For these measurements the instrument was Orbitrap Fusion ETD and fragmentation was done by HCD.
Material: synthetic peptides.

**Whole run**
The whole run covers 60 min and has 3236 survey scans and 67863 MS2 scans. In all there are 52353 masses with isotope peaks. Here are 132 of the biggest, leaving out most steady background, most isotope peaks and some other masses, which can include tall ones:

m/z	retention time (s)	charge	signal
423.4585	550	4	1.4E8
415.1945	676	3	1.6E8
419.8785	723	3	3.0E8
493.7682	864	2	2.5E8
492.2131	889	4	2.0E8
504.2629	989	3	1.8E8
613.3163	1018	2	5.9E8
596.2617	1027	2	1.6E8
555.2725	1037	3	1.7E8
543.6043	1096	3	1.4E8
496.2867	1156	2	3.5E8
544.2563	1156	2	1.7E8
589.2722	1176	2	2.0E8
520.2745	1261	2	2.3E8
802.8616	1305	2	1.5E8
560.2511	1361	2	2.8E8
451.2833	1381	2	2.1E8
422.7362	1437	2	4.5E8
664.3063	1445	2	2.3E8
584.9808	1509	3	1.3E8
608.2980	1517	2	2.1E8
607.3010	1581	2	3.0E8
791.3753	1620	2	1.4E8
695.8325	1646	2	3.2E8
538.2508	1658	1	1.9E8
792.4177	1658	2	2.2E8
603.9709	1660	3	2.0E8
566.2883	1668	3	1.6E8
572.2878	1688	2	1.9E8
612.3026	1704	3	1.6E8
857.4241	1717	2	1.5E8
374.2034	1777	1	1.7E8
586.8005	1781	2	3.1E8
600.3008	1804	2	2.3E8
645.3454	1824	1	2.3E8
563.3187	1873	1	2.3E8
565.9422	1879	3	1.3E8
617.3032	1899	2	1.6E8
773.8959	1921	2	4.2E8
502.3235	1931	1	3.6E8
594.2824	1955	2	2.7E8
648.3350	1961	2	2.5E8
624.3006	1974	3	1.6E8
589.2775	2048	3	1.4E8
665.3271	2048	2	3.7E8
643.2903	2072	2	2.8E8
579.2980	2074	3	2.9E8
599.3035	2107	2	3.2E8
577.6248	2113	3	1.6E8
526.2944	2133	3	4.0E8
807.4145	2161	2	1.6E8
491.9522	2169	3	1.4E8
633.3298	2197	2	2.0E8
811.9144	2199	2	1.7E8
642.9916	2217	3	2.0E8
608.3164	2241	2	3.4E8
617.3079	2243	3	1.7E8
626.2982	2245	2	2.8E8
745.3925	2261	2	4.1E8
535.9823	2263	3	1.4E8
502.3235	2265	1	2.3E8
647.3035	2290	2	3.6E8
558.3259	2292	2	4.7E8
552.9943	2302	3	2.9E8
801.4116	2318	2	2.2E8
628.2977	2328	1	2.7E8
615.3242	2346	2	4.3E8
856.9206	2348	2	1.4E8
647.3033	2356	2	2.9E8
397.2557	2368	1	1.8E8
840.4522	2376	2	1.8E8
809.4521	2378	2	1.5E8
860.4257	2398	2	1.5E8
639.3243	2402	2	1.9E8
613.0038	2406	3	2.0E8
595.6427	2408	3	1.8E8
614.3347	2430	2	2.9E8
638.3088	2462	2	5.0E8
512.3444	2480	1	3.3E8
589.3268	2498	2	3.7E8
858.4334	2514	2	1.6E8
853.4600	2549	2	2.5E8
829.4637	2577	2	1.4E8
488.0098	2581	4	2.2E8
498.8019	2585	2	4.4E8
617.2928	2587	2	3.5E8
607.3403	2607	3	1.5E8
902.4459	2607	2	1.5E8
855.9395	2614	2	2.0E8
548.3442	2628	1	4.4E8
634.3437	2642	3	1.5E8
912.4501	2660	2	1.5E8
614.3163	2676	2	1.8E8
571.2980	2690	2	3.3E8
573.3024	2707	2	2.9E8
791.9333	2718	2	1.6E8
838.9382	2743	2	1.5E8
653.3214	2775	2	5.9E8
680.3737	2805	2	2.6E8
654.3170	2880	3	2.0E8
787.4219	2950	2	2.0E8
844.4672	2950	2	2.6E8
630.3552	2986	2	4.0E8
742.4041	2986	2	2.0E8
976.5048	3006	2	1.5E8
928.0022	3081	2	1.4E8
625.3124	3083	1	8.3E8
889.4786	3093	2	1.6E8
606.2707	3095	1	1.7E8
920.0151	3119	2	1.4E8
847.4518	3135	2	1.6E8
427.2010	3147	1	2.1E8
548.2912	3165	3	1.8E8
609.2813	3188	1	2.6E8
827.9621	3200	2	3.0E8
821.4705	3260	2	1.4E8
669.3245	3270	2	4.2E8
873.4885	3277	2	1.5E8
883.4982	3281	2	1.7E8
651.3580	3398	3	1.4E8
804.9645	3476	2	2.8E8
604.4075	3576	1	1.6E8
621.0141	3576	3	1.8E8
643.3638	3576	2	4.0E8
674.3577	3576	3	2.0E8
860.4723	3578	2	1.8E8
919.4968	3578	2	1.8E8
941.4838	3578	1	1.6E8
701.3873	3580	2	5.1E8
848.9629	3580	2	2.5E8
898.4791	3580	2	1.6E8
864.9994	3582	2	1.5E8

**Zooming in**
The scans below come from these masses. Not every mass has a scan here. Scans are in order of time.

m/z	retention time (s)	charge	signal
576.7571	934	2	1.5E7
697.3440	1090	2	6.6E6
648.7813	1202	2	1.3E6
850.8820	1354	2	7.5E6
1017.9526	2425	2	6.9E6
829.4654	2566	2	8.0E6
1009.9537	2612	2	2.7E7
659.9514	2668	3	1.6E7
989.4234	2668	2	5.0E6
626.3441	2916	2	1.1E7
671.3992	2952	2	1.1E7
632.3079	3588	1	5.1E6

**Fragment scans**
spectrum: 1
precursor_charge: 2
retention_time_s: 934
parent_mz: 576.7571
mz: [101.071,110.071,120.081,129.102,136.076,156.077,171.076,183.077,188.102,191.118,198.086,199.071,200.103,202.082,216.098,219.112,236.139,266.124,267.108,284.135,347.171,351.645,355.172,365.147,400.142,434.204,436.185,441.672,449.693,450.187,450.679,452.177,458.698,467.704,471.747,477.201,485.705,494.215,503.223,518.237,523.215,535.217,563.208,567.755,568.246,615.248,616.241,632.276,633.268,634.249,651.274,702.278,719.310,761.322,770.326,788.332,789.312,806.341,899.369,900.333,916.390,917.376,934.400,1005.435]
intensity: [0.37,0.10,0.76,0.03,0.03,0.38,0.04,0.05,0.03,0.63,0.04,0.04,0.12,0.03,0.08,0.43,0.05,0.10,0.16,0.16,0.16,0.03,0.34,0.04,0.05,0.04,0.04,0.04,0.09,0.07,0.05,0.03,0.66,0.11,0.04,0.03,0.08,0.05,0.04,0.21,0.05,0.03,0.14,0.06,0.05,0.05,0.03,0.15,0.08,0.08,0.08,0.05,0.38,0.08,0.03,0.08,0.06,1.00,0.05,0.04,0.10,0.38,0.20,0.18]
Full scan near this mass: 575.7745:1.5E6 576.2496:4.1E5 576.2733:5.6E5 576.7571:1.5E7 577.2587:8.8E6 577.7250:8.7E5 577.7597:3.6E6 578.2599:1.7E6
Identified fragments: 101.071 -> immonium Q | 110.071 -> immonium H | 120.081 -> immonium F | 136.076 -> immonium Y | 156.077 -> y1 | 188.102 -> internal-QS-CO | 191.118 -> a2 | 198.086 -> internal-QS-H2O | 200.103 -> internal-AQ | 202.082 -> internal-SN | 216.098 -> internal-QS | 219.112 -> b2 | 266.124 -> y2-H2O | 267.108 -> y2-NH3 | 284.135 -> y2 | 347.171 -> b3 | 351.645 -> y6-NH3++ | 355.172 -> y3 | 365.147 -> internal-SNY | 434.204 -> b4 | 436.185 -> internal-SNYA | 452.177 -> internal-SSNY | 458.698 -> y8-H2O++ | 467.704 -> y8++ | 477.201 -> internal-NYAQ | 494.215 -> y9-H2O++ | 503.223 -> y9++ | 518.237 -> y4 | 567.755 -> precursor-H2O++ | 568.246 -> precursor-NH3++ | 615.248 -> y5-NH3 | 632.276 -> y5 | 633.268 -> y5 isotope | 702.278 -> y6-NH3 | 719.310 -> y6 | 788.332 -> y7-H2O | 789.312 -> y7-NH3 | 806.341 -> y7 | 916.390 -> y8-H2O | 917.376 -> y8-NH3 | 934.400 -> y8 | 1005.435 -> y9
Ranked matches:
* FAQSSNYAQH, probability 99%

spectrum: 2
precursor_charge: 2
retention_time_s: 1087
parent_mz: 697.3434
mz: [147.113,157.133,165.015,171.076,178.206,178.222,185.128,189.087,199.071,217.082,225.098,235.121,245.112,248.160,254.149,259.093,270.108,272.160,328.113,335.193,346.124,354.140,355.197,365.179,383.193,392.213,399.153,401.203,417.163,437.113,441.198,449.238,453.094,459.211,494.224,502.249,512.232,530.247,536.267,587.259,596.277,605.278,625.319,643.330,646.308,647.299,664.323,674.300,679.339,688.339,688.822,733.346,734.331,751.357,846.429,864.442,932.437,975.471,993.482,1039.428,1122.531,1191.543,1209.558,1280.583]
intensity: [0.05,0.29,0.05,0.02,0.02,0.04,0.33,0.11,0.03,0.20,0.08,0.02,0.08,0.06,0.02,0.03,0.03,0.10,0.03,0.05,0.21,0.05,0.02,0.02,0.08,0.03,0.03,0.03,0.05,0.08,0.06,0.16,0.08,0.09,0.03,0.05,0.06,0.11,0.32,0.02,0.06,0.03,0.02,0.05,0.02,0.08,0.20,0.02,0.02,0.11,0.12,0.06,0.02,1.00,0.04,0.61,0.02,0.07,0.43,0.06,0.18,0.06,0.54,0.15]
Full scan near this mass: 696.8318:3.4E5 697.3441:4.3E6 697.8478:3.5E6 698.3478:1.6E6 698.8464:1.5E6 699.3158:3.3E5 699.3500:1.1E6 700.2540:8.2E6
Identified fragments: 147.113 -> y1 | 157.133 -> a2 | 171.076 -> internal-ST-H2O | 185.128 -> b2 | 189.087 -> internal-ST | 199.071 -> internal-SE-H2O | 217.082 -> internal-SE | 248.160 -> y2 | 254.149 -> b3-H2O | 259.093 -> internal-EE | 272.160 -> b3 | 328.113 -> internal-SEE-H2O | 335.193 -> y3 | 346.124 -> internal-SEE | 383.193 -> b4-H2O | 392.213 -> y4 | 401.203 -> b4 | 417.163 -> internal-ASEE | 449.238 -> y5 | 459.211 -> internal-SEEL | 502.249 -> a5 | 512.232 -> b5-H2O | 530.247 -> b5 | 536.267 -> y6 | 596.277 -> y12-H2O++ | 605.278 -> y12++ | 625.319 -> b6-H2O | 643.330 -> b6 | 646.308 -> y7-H2O | 647.299 -> y7-NH3 | 664.323 -> y7 | 688.339 -> precursor-H2O++ | 688.822 -> precursor-NH3++ | 733.346 -> y8-H2O | 734.331 -> y8-NH3 | 751.357 -> y8 | 846.429 -> y9-H2O | 864.442 -> y9 | 975.471 -> y10-H2O | 993.482 -> y10 | 1122.531 -> y11 | 1191.543 -> y12-H2O | 1209.558 -> y12 | 1280.583 -> y13
Ranked matches:
* LASEELSQSGGSTK, probability 99%

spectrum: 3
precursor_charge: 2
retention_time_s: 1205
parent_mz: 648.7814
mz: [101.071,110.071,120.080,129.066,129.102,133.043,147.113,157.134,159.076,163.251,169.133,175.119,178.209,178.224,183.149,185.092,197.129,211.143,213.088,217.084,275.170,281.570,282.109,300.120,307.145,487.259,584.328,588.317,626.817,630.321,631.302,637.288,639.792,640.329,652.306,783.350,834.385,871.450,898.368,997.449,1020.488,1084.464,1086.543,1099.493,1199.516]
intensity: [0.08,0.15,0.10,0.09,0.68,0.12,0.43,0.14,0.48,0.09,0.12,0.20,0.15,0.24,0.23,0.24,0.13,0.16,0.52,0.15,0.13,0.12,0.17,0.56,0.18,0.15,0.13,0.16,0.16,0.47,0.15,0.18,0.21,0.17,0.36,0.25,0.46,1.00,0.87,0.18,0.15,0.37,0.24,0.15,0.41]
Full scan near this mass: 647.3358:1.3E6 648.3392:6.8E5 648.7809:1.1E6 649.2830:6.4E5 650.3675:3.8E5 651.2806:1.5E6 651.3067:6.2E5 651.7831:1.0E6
Identified fragments: 175.119 -> y1 | 185.092 -> a2 | 213.088 -> b2 | 282.109 -> b3-H2O | 300.120 -> b3 | 487.259 -> y5-CH4SO | 588.317 -> y6-CH4SO | 652.306 -> y6 | 783.350 -> y7 | 834.385 -> y8-CH4SO | 898.368 -> y8 | 997.449 -> y9 | 1020.488 -> y10-CH4SO | 1084.464 -> y10 | 1199.516 -> y11
Ranked matches:
* PDSVDMTSAM(ox)AR, probability 95%

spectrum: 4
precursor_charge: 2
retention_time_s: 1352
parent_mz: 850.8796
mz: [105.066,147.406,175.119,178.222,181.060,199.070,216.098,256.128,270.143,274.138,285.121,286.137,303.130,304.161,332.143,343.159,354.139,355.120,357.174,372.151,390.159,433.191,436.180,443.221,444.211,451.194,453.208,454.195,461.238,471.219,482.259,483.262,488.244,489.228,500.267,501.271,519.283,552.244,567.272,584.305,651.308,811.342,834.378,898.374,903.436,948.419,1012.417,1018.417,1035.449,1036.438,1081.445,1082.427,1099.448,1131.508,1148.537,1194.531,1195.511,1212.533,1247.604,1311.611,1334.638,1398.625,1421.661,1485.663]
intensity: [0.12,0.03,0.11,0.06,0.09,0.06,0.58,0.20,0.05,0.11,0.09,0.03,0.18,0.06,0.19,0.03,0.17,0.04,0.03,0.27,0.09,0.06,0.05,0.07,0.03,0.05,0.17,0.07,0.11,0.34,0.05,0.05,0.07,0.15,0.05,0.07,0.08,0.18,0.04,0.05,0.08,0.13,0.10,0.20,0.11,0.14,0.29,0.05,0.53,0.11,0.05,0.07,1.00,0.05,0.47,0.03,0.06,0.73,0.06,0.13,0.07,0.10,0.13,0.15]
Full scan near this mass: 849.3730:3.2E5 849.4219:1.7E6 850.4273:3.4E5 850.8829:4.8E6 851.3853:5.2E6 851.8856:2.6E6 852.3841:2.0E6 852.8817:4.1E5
Identified fragments: 175.119 -> y1 | 199.070 -> b2-NH3 | 216.098 -> b2 | 256.128 -> internal-SSV-H2O | 274.138 -> internal-SSV | 285.121 -> b3-H2O | 303.130 -> b3 | 304.161 -> y2 | 372.151 -> b4-H2O | 390.159 -> b4 | 433.191 -> y3-H2O | 451.194 -> y3 | 461.238 -> a5 | 471.219 -> b5-H2O | 488.244 -> y4-CH4SO | 489.228 -> b5 | 552.244 -> y4 | 584.305 -> b6-H2O | 651.308 -> y5 | 811.342 -> y6 | 834.378 -> y7-CH4SO | 898.374 -> y7 | 948.419 -> y8-CH4SO | 1012.417 -> y8 | 1035.449 -> y9-CH4SO | 1036.438 -> y9-CH4SO isotope | 1081.445 -> y9-H2O | 1082.427 -> y9-NH3 | 1099.448 -> y9 | 1131.508 -> b11-H2O | 1148.537 -> y10-CH4SO | 1194.531 -> y10-H2O | 1195.511 -> y10-NH3 | 1212.533 -> y10 | 1247.604 -> y11-CH4SO | 1311.611 -> y11 | 1334.638 -> y12-CH4SO | 1398.625 -> y12 | 1421.661 -> y13-CH4SO | 1485.663 -> y13
Ranked matches:
* SQSSVISNSC(cam)VTM(ox)ER, probability 99%

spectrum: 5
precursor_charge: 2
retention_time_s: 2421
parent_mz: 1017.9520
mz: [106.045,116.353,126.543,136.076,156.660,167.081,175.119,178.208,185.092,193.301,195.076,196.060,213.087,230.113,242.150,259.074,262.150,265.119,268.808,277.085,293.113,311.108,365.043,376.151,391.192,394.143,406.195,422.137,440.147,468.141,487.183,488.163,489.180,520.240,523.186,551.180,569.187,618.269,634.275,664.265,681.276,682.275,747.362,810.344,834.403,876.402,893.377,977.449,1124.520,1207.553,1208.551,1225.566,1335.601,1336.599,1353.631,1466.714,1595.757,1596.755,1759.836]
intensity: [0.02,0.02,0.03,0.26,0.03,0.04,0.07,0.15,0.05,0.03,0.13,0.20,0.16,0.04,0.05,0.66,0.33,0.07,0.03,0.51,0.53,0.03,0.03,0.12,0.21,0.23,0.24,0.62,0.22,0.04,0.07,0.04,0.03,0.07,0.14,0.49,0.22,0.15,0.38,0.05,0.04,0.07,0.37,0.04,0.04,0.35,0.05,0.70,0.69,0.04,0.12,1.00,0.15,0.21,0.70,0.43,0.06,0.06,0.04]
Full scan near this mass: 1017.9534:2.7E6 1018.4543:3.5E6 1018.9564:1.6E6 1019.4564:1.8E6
Identified fragments: 136.076 -> immonium Y | 175.119 -> y1 | 213.087 -> b2-CH4SO | 230.113 -> internal-QT | 242.150 -> internal-LQ | 259.074 -> b2-H2O | 262.150 -> y2 | 265.119 -> internal-YE-CO | 277.085 -> b2 | 293.113 -> internal-YE | 311.108 -> internal-M(ox)Y | 376.151 -> b3-CH4SO | 391.192 -> y3 | 406.195 -> internal-YEL | 422.137 -> b3-H2O | 440.147 -> b3 | 520.240 -> y4 | 551.180 -> b4-H2O | 569.187 -> b4 | 618.269 -> b5-CH4SO | 634.275 -> y5 | 664.265 -> b5-H2O | 682.275 -> b5 | 747.362 -> y6 | 810.344 -> b6 | 876.402 -> y7 | 893.377 -> b7-H2O | 977.449 -> y8 | 1124.520 -> y9 | 1207.553 -> y10-H2O | 1208.551 -> y10-NH3 | 1225.566 -> y10 | 1335.601 -> y11-H2O | 1336.599 -> y11-NH3 | 1353.631 -> y11 | 1466.714 -> y12 | 1595.757 -> y13 | 1596.755 -> y13 isotope
Ranked matches:
* EM(ox)YELQTFTELNEESR, probability 99%

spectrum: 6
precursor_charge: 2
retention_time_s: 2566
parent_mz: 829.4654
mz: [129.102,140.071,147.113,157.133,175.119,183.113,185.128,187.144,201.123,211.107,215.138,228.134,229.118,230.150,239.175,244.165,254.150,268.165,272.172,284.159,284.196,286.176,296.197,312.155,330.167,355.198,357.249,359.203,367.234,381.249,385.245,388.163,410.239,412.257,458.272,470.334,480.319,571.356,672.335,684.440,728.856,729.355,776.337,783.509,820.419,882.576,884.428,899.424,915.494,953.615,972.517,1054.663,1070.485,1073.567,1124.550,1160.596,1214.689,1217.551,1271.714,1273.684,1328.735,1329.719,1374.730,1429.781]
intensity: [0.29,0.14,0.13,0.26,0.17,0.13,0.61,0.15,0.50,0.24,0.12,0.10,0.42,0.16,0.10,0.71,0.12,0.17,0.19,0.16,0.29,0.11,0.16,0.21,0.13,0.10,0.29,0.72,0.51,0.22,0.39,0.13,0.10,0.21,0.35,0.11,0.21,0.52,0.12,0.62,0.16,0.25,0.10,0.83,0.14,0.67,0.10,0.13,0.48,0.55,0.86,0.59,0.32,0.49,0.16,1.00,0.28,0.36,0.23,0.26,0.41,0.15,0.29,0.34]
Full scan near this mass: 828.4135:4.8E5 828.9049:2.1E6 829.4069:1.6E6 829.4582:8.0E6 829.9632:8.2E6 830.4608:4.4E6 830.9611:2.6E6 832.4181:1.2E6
Identified fragments: 129.102 -> y1-H2O | 147.113 -> y1 | 157.133 -> a2 | 185.128 -> b2 | 244.165 -> y2 | 284.196 -> b3 | 357.249 -> y3 | 367.234 -> b4-H2O | 385.245 -> b4 | 470.334 -> y4 | 480.319 -> b5-H2O | 672.335 -> internal-PTC(cam)SIL | 915.494 -> y8 | 972.517 -> y9 | 1073.567 -> y10 | 1160.596 -> y11 | 1273.684 -> y12 | 1374.730 -> y13
Ranked matches:
* ALVTLSTGPTC(cam)SILPK, probability 99%

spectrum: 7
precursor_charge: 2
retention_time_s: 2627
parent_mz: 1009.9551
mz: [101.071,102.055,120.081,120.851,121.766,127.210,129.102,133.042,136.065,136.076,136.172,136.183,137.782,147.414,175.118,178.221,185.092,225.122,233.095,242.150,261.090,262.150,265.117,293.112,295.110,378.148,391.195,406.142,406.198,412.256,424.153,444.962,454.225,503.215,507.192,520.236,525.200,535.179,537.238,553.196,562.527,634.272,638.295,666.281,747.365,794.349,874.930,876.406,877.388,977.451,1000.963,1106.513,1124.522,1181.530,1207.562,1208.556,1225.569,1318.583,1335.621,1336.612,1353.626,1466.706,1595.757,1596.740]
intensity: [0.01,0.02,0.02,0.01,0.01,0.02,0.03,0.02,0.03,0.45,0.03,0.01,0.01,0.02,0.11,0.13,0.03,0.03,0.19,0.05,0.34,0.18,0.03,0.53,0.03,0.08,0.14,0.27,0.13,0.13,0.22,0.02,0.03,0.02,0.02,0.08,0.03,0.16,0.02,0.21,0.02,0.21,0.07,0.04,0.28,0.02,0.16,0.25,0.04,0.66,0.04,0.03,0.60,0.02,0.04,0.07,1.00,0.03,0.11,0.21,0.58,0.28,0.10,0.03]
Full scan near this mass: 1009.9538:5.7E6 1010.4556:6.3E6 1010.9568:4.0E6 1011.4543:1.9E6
Compared with scan 5, the neutral mass is about 15.99 Da lighter. Shared peaks include that scan's y6, y7, y8, y9, y10, y11, y12 and y13. Shifted by that mass: scan 5's b2 to 261.090, b3 to 424.153, b4 to 553.196, b5 to 666.281, b6 to 794.349.
Identified fragments: 101.071 -> immonium Q | 102.055 -> a1 | 120.081 -> immonium F | 136.076 -> immonium Y | 175.118 -> y1 | 233.095 -> a2 | 242.150 -> internal-LQ | 261.090 -> b2 | 262.150 -> y2 | 265.117 -> internal-YE-CO | 293.112 -> internal-YE | 295.110 -> internal-MY | 391.195 -> y3 | 406.142 -> b3-H2O | 406.198 -> internal-YEL | 424.153 -> b3 | 503.215 -> y4-NH3 | 520.236 -> y4 | 525.200 -> a4 | 535.179 -> b4-H2O | 537.238 -> internal-MYEL | 553.196 -> b4 | 634.272 -> y5 | 666.281 -> b5 | 747.365 -> y6 | 794.349 -> b6 | 876.406 -> y7 | 977.451 -> y8 | 1106.513 -> y9-H2O | 1124.522 -> y9 | 1207.562 -> y10-H2O | 1208.556 -> y10-NH3 | 1225.569 -> y10 | 1335.621 -> y11-H2O | 1336.612 -> y11-NH3 | 1353.626 -> y11 | 1466.706 -> y12 | 1595.757 -> y13 | 1596.740 -> y13 isotope
Ranked matches:
* EMYELQTFTELNEESR, probability 99%

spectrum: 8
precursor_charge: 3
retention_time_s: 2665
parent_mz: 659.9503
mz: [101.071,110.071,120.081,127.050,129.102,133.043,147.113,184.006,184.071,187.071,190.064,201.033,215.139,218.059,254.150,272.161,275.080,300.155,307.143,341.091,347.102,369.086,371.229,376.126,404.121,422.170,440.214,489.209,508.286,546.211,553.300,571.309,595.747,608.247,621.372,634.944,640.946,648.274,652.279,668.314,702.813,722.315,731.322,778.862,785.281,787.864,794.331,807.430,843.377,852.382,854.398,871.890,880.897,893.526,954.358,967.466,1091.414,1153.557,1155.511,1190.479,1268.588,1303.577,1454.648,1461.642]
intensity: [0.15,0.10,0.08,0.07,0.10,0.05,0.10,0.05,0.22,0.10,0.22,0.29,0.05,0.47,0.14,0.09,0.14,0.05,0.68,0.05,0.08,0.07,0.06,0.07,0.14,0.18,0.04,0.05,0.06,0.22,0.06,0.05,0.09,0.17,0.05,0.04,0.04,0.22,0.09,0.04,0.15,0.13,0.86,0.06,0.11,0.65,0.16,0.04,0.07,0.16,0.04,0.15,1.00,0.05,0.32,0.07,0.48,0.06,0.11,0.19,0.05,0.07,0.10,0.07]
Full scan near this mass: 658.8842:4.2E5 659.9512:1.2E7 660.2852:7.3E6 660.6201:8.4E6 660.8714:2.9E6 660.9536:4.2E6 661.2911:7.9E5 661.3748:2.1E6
Identified fragments: 110.071 -> immonium H | 129.102 -> y1-H2O | 133.043 -> immonium C(cam) | 147.113 -> y1 | 187.071 -> internal-GE | 190.064 -> a2 | 215.139 -> internal-TL | 218.059 -> b2 | 254.150 -> internal-IGT-H2O | 272.161 -> internal-IGT | 275.080 -> b3 | 300.155 -> internal-GEI | 307.143 -> y2 | 347.102 -> internal-C(cam)GE | 371.229 -> internal-GTLV | 376.126 -> a4 | 404.121 -> b4 | 422.170 -> y3 | 546.211 -> y7++ | 595.747 -> y8++ | 608.247 -> y4 | 640.946 -> y15+++ | 652.279 -> y9++ | 702.813 -> y10++ | 722.315 -> y11-H2O++ | 731.322 -> y11++ | 787.864 -> y12++ | 794.331 -> y5 | 843.377 -> y13-H2O++ | 852.382 -> y13++ | 871.890 -> y14-H2O++ | 880.897 -> y14++ | 954.358 -> y6 | 1091.414 -> y7 | 1190.479 -> y8 | 1303.577 -> y9 | 1461.642 -> y11
Ranked matches:
* GC(cam)GEIGTLVHC(cam)WWDC(cam)K, probability 99%

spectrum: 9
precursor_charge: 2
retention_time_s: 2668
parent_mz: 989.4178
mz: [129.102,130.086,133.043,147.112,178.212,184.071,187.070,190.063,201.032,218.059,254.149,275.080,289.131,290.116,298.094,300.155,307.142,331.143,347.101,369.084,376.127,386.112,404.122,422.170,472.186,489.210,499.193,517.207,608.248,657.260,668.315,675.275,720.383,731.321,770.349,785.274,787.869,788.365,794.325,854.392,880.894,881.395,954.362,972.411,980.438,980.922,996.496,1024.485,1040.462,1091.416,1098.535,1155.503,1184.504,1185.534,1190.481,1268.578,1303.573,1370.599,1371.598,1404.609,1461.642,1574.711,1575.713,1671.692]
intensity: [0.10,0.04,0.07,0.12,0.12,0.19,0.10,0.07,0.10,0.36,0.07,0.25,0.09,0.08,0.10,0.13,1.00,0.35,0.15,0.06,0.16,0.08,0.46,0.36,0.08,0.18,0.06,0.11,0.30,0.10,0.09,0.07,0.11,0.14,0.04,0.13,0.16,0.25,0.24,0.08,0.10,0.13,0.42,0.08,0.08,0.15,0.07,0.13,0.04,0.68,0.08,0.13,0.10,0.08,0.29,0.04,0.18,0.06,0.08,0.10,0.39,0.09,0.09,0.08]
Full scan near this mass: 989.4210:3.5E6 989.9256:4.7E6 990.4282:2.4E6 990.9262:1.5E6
The same neutral mass as scan 8, in a different charge state and at about the same time. Shared peaks include scan 8's y6, y7, y8, y9, y11, y11++, y12++ and y14++.
Identified fragments: 129.102 -> y1-H2O | 130.086 -> y1-NH3 | 133.043 -> immonium C(cam) | 147.112 -> y1 | 187.070 -> internal-GE | 190.063 -> a2 | 218.059 -> b2 | 275.080 -> b3 | 289.131 -> y2-H2O | 290.116 -> y2-NH3 | 298.094 -> internal-HC(cam) | 300.155 -> internal-GEI | 307.142 -> y2 | 347.101 -> internal-C(cam)GE | 376.127 -> a4 | 386.112 -> b4-H2O | 404.122 -> b4 | 422.170 -> y3 | 489.210 -> a5 | 499.193 -> b5-H2O | 517.207 -> b5 | 608.248 -> y4 | 657.260 -> b7-H2O | 675.275 -> b7 | 731.321 -> y11++ | 770.349 -> b8-H2O | 787.869 -> y12++ | 788.365 -> b8 | 794.325 -> y5 | 880.894 -> y14++ | 881.395 -> y14++ isotope | 954.362 -> y6 | 996.496 -> a10 | 1024.485 -> b10 | 1091.416 -> y7 | 1184.504 -> b11 | 1190.481 -> y8 | 1303.573 -> y9 | 1370.599 -> b12 | 1371.598 -> b12 isotope | 1404.609 -> y10 | 1461.642 -> y11 | 1574.711 -> y12 | 1575.713 -> y12 isotope | 1671.692 -> b14
Ranked matches:
* GC(cam)GEIGTLVHC(cam)WWDC(cam)K, probability 90%

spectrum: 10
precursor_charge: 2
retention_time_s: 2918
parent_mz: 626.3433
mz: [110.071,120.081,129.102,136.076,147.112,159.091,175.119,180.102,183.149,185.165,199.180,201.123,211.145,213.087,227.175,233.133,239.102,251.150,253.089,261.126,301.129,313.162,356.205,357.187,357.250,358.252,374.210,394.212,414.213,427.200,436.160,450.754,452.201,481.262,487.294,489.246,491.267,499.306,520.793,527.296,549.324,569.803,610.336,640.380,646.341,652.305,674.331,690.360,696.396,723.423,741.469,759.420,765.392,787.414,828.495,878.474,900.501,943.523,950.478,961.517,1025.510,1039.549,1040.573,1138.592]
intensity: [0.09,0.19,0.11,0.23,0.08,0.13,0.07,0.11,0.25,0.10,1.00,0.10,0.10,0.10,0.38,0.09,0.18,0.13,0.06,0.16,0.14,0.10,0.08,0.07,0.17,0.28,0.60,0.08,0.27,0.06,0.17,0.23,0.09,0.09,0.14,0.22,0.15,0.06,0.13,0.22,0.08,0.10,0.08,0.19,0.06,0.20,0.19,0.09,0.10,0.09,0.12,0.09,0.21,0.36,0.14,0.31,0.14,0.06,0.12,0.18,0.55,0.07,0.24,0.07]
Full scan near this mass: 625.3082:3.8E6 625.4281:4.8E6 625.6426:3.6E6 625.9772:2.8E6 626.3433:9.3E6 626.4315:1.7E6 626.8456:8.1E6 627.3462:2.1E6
Identified fragments: 110.071 -> immonium H | 136.076 -> immonium Y | 199.180 -> a2 | 227.175 -> b2 | 233.133 -> internal-IM(ox)-CO | 239.102 -> y2 | 251.150 -> internal-HL | 261.126 -> internal-IM(ox) | 301.129 -> internal-YH | 374.210 -> b3 | 414.213 -> internal-LYH | 450.754 -> b7++ | 487.294 -> b4 | 489.246 -> y4 | 527.296 -> internal-ILYH | 569.803 -> y9++ | 652.305 -> y5 | 765.392 -> y6 | 878.474 -> y7 | 900.501 -> b7 | 961.517 -> y8-CH4SO | 1025.510 -> y8 | 1138.592 -> y9
Ranked matches:
* IIM(ox)ILYHLYG, probability 99%

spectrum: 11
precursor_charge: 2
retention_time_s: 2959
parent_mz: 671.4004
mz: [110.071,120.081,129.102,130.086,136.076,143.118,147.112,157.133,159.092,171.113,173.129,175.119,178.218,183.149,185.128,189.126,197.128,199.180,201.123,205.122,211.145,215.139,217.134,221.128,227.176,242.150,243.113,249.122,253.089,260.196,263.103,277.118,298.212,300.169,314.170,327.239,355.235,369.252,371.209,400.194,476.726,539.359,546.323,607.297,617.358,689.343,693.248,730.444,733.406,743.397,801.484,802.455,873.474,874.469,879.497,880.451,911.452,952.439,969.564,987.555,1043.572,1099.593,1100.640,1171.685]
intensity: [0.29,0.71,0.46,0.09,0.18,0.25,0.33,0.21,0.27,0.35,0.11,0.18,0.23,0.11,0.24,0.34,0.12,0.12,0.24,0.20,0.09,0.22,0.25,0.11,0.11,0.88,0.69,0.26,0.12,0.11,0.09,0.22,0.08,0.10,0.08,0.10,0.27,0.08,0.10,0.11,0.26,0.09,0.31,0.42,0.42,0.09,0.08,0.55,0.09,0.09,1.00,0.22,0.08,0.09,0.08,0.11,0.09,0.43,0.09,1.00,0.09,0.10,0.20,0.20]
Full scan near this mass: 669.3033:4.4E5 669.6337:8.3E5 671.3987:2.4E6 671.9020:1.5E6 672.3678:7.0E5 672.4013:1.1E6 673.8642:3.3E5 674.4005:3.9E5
Identified fragments: 129.102 -> y1-H2O | 130.086 -> y1-NH3 | 143.118 -> a2 | 147.112 -> y1 | 157.133 -> internal-AL-CO | 159.092 -> immonium W | 171.113 -> b2 | 185.128 -> internal-AL | 197.128 -> internal-TL-H2O | 215.139 -> internal-TL | 242.150 -> b3 | 260.196 -> y2 | 300.169 -> internal-LW | 327.239 -> a4 | 355.235 -> b4 | 371.209 -> internal-ALW | 546.323 -> y5 | 617.358 -> y6 | 730.444 -> y7 | 801.484 -> y8 | 969.564 -> y9-H2O | 987.555 -> y9 | 1100.640 -> y10 | 1171.685 -> y11
Ranked matches:
* AVALWALAGQTLK, probability 99%

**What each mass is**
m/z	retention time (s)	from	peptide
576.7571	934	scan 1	FAQSSNYAQH
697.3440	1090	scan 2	LASEELSQSGGSTK
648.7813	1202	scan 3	PDSVDMTSAM(ox)AR
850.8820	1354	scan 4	SQSSVISNSC(cam)VTM(ox)ER
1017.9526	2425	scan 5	EM(ox)YELQTFTELNEESR
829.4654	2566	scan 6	ALVTLSTGPTC(cam)SILPK
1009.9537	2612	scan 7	EMYELQTFTELNEESR
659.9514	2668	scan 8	GC(cam)GEIGTLVHC(cam)WWDC(cam)K
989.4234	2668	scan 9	GC(cam)GEIGTLVHC(cam)WWDC(cam)K
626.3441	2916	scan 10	IIM(ox)ILYHLYG
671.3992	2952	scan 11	AVALWALAGQTLK
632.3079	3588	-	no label